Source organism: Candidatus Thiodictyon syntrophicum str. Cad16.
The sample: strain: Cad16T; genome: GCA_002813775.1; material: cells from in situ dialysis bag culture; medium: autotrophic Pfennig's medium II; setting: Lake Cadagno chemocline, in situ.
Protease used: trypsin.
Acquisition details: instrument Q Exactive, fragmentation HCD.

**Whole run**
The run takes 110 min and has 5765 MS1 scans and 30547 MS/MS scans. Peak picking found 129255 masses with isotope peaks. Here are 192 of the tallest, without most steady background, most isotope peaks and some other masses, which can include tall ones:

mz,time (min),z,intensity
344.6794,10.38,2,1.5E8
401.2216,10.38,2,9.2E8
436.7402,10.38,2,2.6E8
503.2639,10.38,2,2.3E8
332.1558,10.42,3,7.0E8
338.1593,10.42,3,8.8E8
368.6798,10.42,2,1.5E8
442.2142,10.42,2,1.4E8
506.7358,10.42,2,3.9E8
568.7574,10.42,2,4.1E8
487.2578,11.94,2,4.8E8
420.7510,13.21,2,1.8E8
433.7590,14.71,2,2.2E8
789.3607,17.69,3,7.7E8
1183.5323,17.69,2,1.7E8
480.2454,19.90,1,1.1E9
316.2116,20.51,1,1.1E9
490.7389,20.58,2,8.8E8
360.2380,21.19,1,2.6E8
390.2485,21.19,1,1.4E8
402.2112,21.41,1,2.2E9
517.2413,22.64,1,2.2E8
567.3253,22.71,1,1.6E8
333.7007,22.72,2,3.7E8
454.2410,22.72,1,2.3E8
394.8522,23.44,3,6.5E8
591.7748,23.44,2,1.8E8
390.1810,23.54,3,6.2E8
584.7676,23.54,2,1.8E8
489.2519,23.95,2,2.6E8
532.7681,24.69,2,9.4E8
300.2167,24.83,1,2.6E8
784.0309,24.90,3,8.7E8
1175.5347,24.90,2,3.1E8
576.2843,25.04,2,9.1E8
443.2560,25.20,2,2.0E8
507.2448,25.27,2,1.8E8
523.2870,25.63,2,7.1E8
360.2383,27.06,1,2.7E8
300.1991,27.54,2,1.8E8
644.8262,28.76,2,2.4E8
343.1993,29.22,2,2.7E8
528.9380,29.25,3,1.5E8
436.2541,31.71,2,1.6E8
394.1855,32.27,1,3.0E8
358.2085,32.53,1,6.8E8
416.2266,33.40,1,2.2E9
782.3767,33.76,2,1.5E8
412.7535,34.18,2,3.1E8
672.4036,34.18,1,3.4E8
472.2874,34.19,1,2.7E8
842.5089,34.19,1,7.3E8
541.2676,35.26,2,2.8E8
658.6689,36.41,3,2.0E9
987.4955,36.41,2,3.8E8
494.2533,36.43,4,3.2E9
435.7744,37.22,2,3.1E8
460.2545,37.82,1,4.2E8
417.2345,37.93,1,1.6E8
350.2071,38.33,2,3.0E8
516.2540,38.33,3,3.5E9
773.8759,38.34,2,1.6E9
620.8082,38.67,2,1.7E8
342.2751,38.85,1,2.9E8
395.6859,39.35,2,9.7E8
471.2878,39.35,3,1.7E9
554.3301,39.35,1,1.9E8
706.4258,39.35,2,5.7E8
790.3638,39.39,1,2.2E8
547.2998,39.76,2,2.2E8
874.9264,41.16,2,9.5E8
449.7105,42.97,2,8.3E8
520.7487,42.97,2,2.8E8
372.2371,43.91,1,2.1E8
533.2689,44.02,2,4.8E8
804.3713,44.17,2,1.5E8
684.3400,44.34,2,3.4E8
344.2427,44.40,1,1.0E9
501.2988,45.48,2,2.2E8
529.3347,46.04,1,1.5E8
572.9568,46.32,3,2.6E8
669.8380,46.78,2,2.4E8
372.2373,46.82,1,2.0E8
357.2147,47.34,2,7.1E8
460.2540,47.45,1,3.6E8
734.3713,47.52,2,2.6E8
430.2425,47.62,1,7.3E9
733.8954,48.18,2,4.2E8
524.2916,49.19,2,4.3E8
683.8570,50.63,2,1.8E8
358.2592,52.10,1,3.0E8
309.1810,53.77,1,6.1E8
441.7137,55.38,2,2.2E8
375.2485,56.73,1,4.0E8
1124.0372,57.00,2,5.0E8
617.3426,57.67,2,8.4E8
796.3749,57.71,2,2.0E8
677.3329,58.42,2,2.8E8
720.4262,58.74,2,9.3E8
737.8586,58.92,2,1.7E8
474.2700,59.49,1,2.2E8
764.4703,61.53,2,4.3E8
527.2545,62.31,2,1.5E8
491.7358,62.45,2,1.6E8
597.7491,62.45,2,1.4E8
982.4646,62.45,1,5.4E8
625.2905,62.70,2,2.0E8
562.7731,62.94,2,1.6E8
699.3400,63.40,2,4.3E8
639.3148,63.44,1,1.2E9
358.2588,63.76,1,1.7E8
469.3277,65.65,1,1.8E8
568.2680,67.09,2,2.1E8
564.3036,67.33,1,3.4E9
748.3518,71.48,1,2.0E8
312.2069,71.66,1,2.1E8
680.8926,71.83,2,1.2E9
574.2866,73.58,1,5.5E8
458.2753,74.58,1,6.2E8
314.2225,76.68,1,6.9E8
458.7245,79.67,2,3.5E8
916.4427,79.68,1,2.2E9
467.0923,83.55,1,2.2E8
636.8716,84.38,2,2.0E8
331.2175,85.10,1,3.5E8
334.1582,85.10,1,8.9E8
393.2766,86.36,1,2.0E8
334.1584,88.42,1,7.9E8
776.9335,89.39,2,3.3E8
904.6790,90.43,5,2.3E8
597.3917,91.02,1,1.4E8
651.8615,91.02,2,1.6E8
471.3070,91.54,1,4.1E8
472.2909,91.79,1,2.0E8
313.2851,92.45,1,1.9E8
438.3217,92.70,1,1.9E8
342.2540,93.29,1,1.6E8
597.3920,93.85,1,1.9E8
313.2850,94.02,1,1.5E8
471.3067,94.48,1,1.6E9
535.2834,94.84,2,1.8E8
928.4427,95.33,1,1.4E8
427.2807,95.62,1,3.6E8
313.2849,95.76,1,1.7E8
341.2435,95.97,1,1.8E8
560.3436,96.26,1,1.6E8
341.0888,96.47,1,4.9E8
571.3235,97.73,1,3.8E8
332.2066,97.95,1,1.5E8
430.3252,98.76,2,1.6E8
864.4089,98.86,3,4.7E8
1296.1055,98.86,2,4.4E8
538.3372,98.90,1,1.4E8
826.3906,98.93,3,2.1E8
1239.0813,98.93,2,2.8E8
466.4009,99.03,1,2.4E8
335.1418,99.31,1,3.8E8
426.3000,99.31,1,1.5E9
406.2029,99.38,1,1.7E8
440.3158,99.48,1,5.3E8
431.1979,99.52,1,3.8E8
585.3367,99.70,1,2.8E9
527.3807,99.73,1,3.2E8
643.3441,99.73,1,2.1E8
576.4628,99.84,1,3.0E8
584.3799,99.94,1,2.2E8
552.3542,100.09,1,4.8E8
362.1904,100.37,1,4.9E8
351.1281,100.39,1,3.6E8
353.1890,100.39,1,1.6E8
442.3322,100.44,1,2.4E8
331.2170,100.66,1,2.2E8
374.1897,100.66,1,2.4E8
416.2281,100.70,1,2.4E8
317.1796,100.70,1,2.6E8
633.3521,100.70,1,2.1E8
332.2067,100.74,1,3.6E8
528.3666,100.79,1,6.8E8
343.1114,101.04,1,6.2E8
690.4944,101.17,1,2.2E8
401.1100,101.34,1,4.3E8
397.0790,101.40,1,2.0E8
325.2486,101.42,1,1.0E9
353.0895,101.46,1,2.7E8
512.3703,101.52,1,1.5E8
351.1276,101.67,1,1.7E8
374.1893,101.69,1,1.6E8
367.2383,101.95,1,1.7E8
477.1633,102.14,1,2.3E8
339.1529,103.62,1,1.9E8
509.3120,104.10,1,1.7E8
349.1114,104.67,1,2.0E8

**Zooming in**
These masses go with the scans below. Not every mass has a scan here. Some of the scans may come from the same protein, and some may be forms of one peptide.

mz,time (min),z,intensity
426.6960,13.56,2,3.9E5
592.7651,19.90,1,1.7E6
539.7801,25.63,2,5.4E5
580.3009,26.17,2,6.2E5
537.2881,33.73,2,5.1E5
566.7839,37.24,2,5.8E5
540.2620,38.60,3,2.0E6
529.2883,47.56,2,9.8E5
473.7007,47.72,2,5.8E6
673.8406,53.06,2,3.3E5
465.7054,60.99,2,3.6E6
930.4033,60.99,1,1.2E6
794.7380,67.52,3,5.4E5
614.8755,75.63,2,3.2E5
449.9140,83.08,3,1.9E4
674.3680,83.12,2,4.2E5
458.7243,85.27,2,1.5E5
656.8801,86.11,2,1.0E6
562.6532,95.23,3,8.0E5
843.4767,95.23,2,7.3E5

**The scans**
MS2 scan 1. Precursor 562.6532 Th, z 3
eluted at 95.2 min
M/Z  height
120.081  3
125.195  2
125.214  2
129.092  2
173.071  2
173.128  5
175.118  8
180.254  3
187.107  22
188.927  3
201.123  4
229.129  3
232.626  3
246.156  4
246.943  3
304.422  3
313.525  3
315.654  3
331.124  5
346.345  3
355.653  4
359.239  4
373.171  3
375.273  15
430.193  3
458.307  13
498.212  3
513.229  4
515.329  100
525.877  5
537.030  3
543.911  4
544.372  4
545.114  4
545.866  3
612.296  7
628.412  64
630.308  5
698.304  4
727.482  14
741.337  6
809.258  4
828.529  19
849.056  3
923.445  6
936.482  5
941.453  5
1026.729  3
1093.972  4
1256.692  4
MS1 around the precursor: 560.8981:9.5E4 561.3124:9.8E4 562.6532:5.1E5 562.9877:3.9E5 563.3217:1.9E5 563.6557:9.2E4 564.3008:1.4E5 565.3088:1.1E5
Explained peaks:
173.13,internal SI-CO
175.12,y1
187.11,b2
201.12,internal SI
229.13,y2-NH3
246.16,y2
331.12,internal GSDA
359.24,y3
373.17,internal IGSD
458.31,y4
515.33,y5
612.30,b7-H2O
628.41,y6
630.31,b7
727.48,y7
828.53,y8
941.45,b10-H2O
Leading candidate: VSIGSDAVETVLGVLAR - near certain
Protein: Imidazole glycerol phosphate synthase subunit HisH (hisH, A0A2K8UEN3, Candidatus Thiodictyon)

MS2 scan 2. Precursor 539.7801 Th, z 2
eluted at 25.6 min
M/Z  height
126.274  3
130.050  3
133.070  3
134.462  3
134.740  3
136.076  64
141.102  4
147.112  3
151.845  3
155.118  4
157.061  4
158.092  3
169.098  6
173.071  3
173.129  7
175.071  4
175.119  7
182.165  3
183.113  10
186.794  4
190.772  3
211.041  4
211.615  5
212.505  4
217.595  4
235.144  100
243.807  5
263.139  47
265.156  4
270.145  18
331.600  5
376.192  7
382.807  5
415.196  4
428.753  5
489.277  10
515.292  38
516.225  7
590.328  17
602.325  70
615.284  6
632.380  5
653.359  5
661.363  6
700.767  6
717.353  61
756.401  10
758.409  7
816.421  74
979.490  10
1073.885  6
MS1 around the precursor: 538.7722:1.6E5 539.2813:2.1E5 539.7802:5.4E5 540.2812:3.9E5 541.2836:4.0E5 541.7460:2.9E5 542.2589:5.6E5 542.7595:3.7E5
Explained peaks:
136.08,immonium Y
141.10,internal PA-CO
158.09,y1-NH3
169.10,internal PA
175.12,y1
235.14,a2
263.14,b2
515.29,y5
602.33,y6
717.35,y7
816.42,y8
979.49,y9
Leading candidate: VYVDSPAATR - near certain
Protein: Imidazole glycerol phosphate synthase subunit HisH (hisH, A0A2K8UEN3, Candidatus Thiodictyon)

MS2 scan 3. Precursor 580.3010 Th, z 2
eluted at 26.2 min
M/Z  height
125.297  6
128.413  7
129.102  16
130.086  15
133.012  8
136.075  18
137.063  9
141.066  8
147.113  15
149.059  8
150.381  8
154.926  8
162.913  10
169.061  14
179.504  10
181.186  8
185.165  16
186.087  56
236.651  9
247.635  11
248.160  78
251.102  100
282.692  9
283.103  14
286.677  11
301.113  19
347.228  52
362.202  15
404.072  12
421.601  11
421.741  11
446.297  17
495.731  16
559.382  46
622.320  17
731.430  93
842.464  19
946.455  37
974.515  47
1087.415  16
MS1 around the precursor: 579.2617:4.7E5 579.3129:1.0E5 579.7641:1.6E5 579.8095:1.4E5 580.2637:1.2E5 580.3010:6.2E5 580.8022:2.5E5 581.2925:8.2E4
Explained peaks:
129.10,y1-H2O
130.09,y1-NH3
147.11,y1
169.06,b2-NH3
186.09,b2
248.16,y2
283.10,b3-H2O
301.11,b3
347.23,y3
446.30,y4
559.38,y5
731.43,y7
842.46,y8-NH3
974.52,y9
Leading candidate: ANDQGDLVVTK - near certain
Protein: Imidazole glycerol phosphate synthase subunit HisH (hisH, A0A2K8UEN3, Candidatus Thiodictyon)

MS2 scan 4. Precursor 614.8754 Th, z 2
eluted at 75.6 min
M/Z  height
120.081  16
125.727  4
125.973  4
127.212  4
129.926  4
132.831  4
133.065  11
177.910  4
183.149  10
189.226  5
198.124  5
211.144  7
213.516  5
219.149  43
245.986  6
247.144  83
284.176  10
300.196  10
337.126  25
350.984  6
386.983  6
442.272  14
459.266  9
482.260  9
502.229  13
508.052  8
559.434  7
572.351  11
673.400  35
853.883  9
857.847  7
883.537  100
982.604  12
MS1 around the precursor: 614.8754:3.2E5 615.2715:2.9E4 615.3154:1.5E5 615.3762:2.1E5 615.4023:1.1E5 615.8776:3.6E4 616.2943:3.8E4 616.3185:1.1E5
Explained peaks:
120.08,immonium F
183.15,internal PL-CO
211.14,internal PL
219.15,a2
247.14,b2
442.27,y9(2+)
459.27,y5
572.35,y6
673.40,y7
883.54,y9
982.60,y10
Leading candidate: VFVPLTIGGGIR - very likely
Protein: Imidazole glycerol phosphate synthase subunit HisH (hisH, A0A2K8UEN3, Candidatus Thiodictyon)

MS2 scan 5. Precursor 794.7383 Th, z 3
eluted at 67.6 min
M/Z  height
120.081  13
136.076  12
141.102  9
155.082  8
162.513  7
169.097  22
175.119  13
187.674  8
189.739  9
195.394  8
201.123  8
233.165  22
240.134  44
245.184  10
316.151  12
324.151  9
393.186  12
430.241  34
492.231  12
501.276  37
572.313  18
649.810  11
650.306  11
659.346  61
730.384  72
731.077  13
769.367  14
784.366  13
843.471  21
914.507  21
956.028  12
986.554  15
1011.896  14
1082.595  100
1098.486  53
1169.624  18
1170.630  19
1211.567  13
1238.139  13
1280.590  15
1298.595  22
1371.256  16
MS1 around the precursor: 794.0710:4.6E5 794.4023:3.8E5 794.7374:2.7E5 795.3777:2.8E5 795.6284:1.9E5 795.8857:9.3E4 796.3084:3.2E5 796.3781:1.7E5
Explained peaks:
120.08,immonium F
141.10,internal PA-CO
155.08,internal GP
169.10,internal PA
175.12,y1
201.12,internal LS
240.13,internal PAA
316.15,internal DLS
430.24,y4
492.23,b9(2+)
501.28,y5
572.31,y6
649.81,b12(2+)
650.31,b12(2+) M+1
659.35,y7
730.38,y8
769.37,b15(2+)
784.37,b7
843.47,y9
914.51,y10
1082.60,y12
1098.49,b10
1169.62,y13
1170.63,y13 M+1
1211.57,b11
1280.59,b12-H2O
1298.60,b12
Leading candidate: HFLAGEEQADLSPAALASAAGPTR isolated at M+2 - near certain
Protein: Imidazole glycerol phosphate synthase subunit HisH (hisH, A0A2K8UEN3, Candidatus Thiodictyon)

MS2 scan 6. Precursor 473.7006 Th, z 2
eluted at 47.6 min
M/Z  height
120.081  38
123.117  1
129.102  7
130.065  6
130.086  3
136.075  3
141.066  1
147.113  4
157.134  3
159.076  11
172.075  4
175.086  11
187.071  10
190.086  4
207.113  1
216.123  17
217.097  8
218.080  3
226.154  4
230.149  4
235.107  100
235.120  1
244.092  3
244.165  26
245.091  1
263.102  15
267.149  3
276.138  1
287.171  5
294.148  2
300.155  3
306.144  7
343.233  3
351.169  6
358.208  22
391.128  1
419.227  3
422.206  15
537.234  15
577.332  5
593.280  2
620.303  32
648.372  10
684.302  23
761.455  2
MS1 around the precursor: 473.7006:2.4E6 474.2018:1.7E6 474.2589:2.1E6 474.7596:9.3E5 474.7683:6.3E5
Explained peaks:
120.08,immonium F
129.10,y1-H2O
130.09,y1-NH3
147.11,y1
230.15,y2-CH4SO
235.11,a2
244.09,internal DAG
245.09,b2-H2O
263.10,b2
276.14,y2-H2O
287.17,y3-CH4SO
294.15,y2
351.17,y3
358.21,y4-CH4SO
391.13,internal DAGM[Oxidation]
422.21,y4
537.23,y5
620.30,y6-CH4SO
684.30,y6
Leading candidate: DFFDAGM[Oxidation]K - near certain
Protein: Uncharacterized protein (THSYN_30725, A0A2K8UJD0, Candidatus Thiodictyon)
Likely co-fragmented peptide: DALAYAVPK, 2+, precursor 474.26. Ions: b2 187.07, y2 244.17, b3 300.16, y3 343.23, y5 577.33, y6 648.37, y7 761.46

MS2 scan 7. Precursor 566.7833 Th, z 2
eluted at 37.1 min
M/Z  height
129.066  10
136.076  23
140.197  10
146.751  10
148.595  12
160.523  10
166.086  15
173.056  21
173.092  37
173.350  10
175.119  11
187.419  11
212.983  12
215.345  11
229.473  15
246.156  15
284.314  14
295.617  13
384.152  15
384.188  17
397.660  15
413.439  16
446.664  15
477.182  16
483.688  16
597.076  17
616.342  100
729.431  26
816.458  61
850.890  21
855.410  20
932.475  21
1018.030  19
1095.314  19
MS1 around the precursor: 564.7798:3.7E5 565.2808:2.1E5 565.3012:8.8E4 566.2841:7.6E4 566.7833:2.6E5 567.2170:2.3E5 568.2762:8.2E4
Explained peaks:
173.06,b2
175.12,y1
246.16,y2
616.34,y5
729.43,y6
816.46,y7
Leading candidate: DGGSSIEQIAR - near certain
Protein: Imidazole glycerol phosphate synthase subunit HisH (hisH, A0A2K8UEN3, Candidatus Thiodictyon)

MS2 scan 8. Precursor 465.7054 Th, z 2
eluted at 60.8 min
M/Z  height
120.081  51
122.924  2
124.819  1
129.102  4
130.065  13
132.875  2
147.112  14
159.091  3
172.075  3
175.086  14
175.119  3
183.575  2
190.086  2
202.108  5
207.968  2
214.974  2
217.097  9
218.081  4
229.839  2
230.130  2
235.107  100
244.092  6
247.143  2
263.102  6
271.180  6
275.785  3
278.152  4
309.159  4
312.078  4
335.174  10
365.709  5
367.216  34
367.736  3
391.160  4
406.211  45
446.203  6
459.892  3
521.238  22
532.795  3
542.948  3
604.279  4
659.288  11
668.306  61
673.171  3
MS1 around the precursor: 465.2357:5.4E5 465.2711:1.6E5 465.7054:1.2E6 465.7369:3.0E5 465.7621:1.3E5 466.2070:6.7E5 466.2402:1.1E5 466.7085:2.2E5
Compared with scan 6, the neutral mass is about 15.99 Da lighter. Shared peaks include that scan's b2 and y1. Shifted by that mass: scan 6's y2 to 278.15, y3 to 335.17, y4 to 406.21, y5 to 521.24, y6 to 668.31.
Explained peaks:
120.08,immonium F
129.10,y1-H2O
147.11,y1
235.11,a2
244.09,internal DAG
263.10,b2
278.15,y2
335.17,y3
391.16,internal FDAG
406.21,y4
521.24,y5
668.31,y6
Leading candidate: DFFDAGMK - near certain
Protein: Uncharacterized protein (THSYN_30725, A0A2K8UJD0, Candidatus Thiodictyon)

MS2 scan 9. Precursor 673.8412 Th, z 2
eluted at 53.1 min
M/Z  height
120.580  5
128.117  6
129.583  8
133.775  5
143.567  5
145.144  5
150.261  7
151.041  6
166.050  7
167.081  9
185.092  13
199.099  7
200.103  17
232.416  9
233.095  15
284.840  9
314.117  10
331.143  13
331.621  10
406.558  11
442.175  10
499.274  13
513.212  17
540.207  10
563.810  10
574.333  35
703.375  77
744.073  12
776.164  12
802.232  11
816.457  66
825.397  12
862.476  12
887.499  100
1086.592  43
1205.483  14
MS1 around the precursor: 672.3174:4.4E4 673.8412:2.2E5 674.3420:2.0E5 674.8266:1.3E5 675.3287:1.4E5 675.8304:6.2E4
Explained peaks:
200.10,internal AQ
233.10,a2
314.12,b3-H2O
331.14,internal MAQ
442.18,b4-H2O
499.27,y9-H2O(2+)
513.21,b5-H2O
574.33,y5
703.38,y6
816.46,y7
887.50,y8
1086.59,y10
Leading candidate: EMAQAIEAQISR - very likely
Protein: Aspartate aminotransferase family protein (THSYN_01215, A0A2K8U3U4, Candidatus Thiodictyon)

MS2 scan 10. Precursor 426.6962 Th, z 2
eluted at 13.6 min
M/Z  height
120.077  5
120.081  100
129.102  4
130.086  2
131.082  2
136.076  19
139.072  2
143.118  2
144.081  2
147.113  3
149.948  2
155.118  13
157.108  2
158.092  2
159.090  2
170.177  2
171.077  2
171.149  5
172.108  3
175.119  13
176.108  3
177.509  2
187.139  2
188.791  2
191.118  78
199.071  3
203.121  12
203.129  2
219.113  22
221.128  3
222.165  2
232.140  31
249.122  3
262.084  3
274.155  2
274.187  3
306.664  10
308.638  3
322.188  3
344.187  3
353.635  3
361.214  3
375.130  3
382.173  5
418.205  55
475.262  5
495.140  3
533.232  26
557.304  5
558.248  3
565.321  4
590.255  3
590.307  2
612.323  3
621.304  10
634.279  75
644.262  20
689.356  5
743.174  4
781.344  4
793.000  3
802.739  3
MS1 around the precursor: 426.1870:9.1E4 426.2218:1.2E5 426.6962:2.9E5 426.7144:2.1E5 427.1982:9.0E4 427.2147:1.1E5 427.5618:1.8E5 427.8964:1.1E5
Explained peaks:
120.08,immonium F
157.11,y1-H2O
158.09,y1-NH3
175.12,y1
191.12,a2
219.11,b2
221.13,internal FT-CO
232.14,y2
249.12,internal FT
308.64,y6-H2O(2+)
382.17,y7-H2O(2+)
418.21,y4
533.23,y5
634.28,y6
781.34,y7
Leading candidate: AFTDGEGR - near certain
Protein: Imidazole glycerol phosphate synthase subunit HisH (hisH, A0A2K8UEN3, Candidatus Thiodictyon)

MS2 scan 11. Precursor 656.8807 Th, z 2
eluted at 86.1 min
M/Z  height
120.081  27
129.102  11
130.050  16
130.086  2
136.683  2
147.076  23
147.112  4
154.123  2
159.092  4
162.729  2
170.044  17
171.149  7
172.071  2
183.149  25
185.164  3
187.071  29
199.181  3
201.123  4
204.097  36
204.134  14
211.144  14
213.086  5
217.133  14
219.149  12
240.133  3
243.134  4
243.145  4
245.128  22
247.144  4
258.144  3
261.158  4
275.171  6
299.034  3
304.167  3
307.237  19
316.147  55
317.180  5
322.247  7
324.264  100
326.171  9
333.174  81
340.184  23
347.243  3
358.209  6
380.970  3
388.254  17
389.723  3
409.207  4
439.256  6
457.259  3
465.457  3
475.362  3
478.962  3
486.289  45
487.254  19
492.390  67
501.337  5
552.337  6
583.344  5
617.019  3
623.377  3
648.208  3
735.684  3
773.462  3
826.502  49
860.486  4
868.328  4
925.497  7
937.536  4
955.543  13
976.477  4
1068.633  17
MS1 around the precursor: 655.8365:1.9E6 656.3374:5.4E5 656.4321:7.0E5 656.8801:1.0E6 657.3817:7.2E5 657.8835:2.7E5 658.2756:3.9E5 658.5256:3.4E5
Explained peaks:
120.08,immonium F
129.10,y1-H2O
130.09,y1-NH3
147.11,y1
204.13,y2
217.13,a2
245.13,b2
258.14,y3-NH3
275.17,y3
326.17,internal PDI
340.18,internal PLE
358.21,b3
388.25,y4
439.26,internal PDII
487.25,b4
501.34,y5
552.34,internal PDIIL
583.34,y11(2+)
623.38,internal PDIILA
826.50,y8
925.50,b8
937.54,y9-H2O
955.54,y9
1068.63,y10
Leading candidate: FPLEPDIILAGK - near certain
Protein: Aspartate aminotransferase family protein (THSYN_01215, A0A2K8U3U4, Candidatus Thiodictyon)

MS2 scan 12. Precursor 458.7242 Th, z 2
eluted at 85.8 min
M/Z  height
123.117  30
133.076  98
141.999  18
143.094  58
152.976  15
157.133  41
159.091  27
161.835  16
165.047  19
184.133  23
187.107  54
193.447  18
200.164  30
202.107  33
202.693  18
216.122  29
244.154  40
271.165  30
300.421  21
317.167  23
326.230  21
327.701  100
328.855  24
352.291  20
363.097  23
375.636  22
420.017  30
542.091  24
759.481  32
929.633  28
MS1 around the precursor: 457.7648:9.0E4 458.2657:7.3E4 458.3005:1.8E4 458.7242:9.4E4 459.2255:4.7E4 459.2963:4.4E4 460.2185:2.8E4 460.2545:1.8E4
Explained peaks: no assignments
Leading candidate: no reliable match

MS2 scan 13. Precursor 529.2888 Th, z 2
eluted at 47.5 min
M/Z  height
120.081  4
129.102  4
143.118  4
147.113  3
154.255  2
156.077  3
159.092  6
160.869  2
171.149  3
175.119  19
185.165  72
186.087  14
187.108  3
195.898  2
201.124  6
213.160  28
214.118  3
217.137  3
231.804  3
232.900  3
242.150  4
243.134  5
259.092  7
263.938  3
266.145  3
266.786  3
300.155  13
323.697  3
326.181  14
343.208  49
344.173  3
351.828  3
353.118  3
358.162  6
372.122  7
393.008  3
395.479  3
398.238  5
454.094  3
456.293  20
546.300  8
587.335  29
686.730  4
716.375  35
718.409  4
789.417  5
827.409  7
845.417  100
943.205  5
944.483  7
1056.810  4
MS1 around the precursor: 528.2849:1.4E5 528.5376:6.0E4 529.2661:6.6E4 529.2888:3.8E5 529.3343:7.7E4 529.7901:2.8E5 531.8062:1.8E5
Explained peaks:
175.12,y1
185.17,a2
213.16,b2
259.09,internal EE
326.18,y3-NH3
343.21,y3
358.16,internal VEE
456.29,y4
587.34,y5
716.38,y6
827.41,y7-H2O
845.42,y7
944.48,y8
Leading candidate: LVEEMIPAR - near certain
Protein: Aspartate aminotransferase family protein (THSYN_01215, A0A2K8U3U4, Candidatus Thiodictyon)

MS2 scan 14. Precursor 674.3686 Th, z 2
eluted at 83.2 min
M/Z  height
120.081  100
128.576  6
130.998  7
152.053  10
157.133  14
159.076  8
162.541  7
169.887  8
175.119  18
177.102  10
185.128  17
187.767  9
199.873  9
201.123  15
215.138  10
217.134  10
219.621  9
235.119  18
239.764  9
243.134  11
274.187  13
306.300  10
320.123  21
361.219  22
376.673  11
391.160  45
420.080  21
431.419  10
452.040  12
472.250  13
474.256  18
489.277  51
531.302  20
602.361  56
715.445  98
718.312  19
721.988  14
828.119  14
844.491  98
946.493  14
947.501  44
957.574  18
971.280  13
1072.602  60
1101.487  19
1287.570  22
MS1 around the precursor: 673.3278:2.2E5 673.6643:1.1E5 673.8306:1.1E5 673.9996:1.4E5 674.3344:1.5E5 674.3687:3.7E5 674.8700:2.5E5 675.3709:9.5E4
Explained peaks:
120.08,immonium F
175.12,y1
215.14,internal LE-CO
243.13,internal LE
274.19,y2
320.12,internal GFD
361.22,y3
391.16,b4
472.25,y4-NH3
489.28,y4
602.36,y5
715.45,y6
844.49,y7
957.57,y8
1072.60,y9
Leading candidate: AGFDLELIQSVR - near certain
Protein: Imidazole glycerol phosphate synthase subunit HisH (hisH, A0A2K8UEN3, Candidatus Thiodictyon)

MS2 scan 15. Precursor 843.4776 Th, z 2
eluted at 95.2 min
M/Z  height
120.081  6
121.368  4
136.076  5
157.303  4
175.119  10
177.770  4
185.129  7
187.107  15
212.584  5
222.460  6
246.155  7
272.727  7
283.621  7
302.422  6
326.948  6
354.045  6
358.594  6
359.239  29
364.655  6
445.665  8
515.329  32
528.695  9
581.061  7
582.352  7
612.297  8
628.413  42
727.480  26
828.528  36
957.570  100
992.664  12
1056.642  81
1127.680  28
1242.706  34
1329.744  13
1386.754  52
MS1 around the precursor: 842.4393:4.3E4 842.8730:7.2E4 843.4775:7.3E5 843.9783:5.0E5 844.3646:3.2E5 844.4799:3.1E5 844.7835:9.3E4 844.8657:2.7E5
The same neutral mass as scan 1, at another charge and at about the same time. Shared peaks include scan 1's b2, y1, y2, y3, y5, y6, y7 and y8.
Explained peaks:
175.12,y1
185.13,internal LA
187.11,b2
246.16,y2
359.24,y3
515.33,y5
612.30,b7-H2O
628.41,y6
727.48,y7
828.53,y8
957.57,y9
1056.64,y10
1127.68,y11
1242.71,y12
1329.74,y13
1386.75,y14
Leading candidate: VSIGSDAVETVLGVLAR - near certain
Protein: Imidazole glycerol phosphate synthase subunit HisH (hisH, A0A2K8UEN3, Candidatus Thiodictyon)

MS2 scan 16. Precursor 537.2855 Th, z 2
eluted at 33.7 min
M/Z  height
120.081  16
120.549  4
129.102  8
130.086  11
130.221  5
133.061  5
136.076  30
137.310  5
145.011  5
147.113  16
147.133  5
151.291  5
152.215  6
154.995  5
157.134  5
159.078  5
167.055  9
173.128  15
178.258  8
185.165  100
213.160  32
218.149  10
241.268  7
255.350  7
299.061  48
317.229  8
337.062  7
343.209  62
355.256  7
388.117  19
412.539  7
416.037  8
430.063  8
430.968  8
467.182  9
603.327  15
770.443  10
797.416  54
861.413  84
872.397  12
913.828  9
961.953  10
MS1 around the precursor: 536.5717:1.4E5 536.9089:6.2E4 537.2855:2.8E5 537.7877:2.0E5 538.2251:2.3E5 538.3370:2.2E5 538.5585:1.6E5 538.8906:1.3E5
Compared with scan 13, the neutral mass is about 15.99 Da heavier. The peaks in common include scan 13's b2 and y3. Shifted by that mass: that scan's y5 to 603.33, y7 to 861.41.
Explained peaks:
185.17,a2
213.16,b2
343.21,y3
603.33,y5
797.42,y7-CH4SO
861.41,y7
Leading candidate: LVEEM[Oxidation]IPAR - likely
Protein: Aspartate aminotransferase family protein (THSYN_01215, A0A2K8U3U4, Candidatus Thiodictyon), if the peptide is right

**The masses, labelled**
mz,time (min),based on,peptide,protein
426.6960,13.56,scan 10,AFTDGEGR,hisH
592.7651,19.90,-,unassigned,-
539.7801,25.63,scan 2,VYVDSPAATR,hisH
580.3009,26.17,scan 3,ANDQGDLVVTK,hisH
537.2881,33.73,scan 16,LVEEM[Oxidation]IPAR (uncertain),"Aspartate aminotransferase family protein (A0A2K8U3U4), if the peptide is right"
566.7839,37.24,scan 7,DGGSSIEQIAR,hisH
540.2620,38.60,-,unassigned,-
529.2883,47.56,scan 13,LVEEMIPAR,Aspartate aminotransferase family protein (A0A2K8U3U4)
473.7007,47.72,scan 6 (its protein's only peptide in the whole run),DFFDAGM[Oxidation]K,Uncharacterized protein (A0A2K8UJD0) (rests on one peptide)
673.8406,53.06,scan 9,EMAQAIEAQISR,Aspartate aminotransferase family protein (A0A2K8U3U4)
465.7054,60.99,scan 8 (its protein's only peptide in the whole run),DFFDAGMK,Uncharacterized protein (A0A2K8UJD0) (rests on one peptide)
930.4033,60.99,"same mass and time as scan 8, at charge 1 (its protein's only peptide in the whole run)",DFFDAGMK,Uncharacterized protein (A0A2K8UJD0) (rests on one peptide)
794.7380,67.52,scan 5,HFLAGEEQADLSPAALASAAGPTR isolated at M+2,hisH
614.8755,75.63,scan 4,VFVPLTIGGGIR,hisH
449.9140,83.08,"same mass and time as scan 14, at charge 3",AGFDLELIQSVR,hisH
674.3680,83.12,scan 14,AGFDLELIQSVR,hisH
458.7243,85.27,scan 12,unassigned,-
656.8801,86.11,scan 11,FPLEPDIILAGK,Aspartate aminotransferase family protein (A0A2K8U3U4)
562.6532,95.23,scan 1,VSIGSDAVETVLGVLAR,hisH
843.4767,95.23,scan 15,VSIGSDAVETVLGVLAR,hisH

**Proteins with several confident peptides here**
- Scans 1, 2, 3, 4, 5, 7, 10, 14 and 15: 8 peptides of Imidazole glycerol phosphate synthase subunit HisH (hisH, A0A2K8UEN3, Candidatus Thiodictyon). These scans cover residues 197-220, 233-243, 308-327, 346-362, 366-376, 392-401 and 462-473 of its 533 residues.
- Scans 9, 11 and 13: 3 peptides of Aspartate aminotransferase family protein (THSYN_01215, A0A2K8U3U4, Candidatus Thiodictyon). These scans cover residues 71-79, 223-234 and 287-298 of its 377 residues. Scan 16 may belong here too.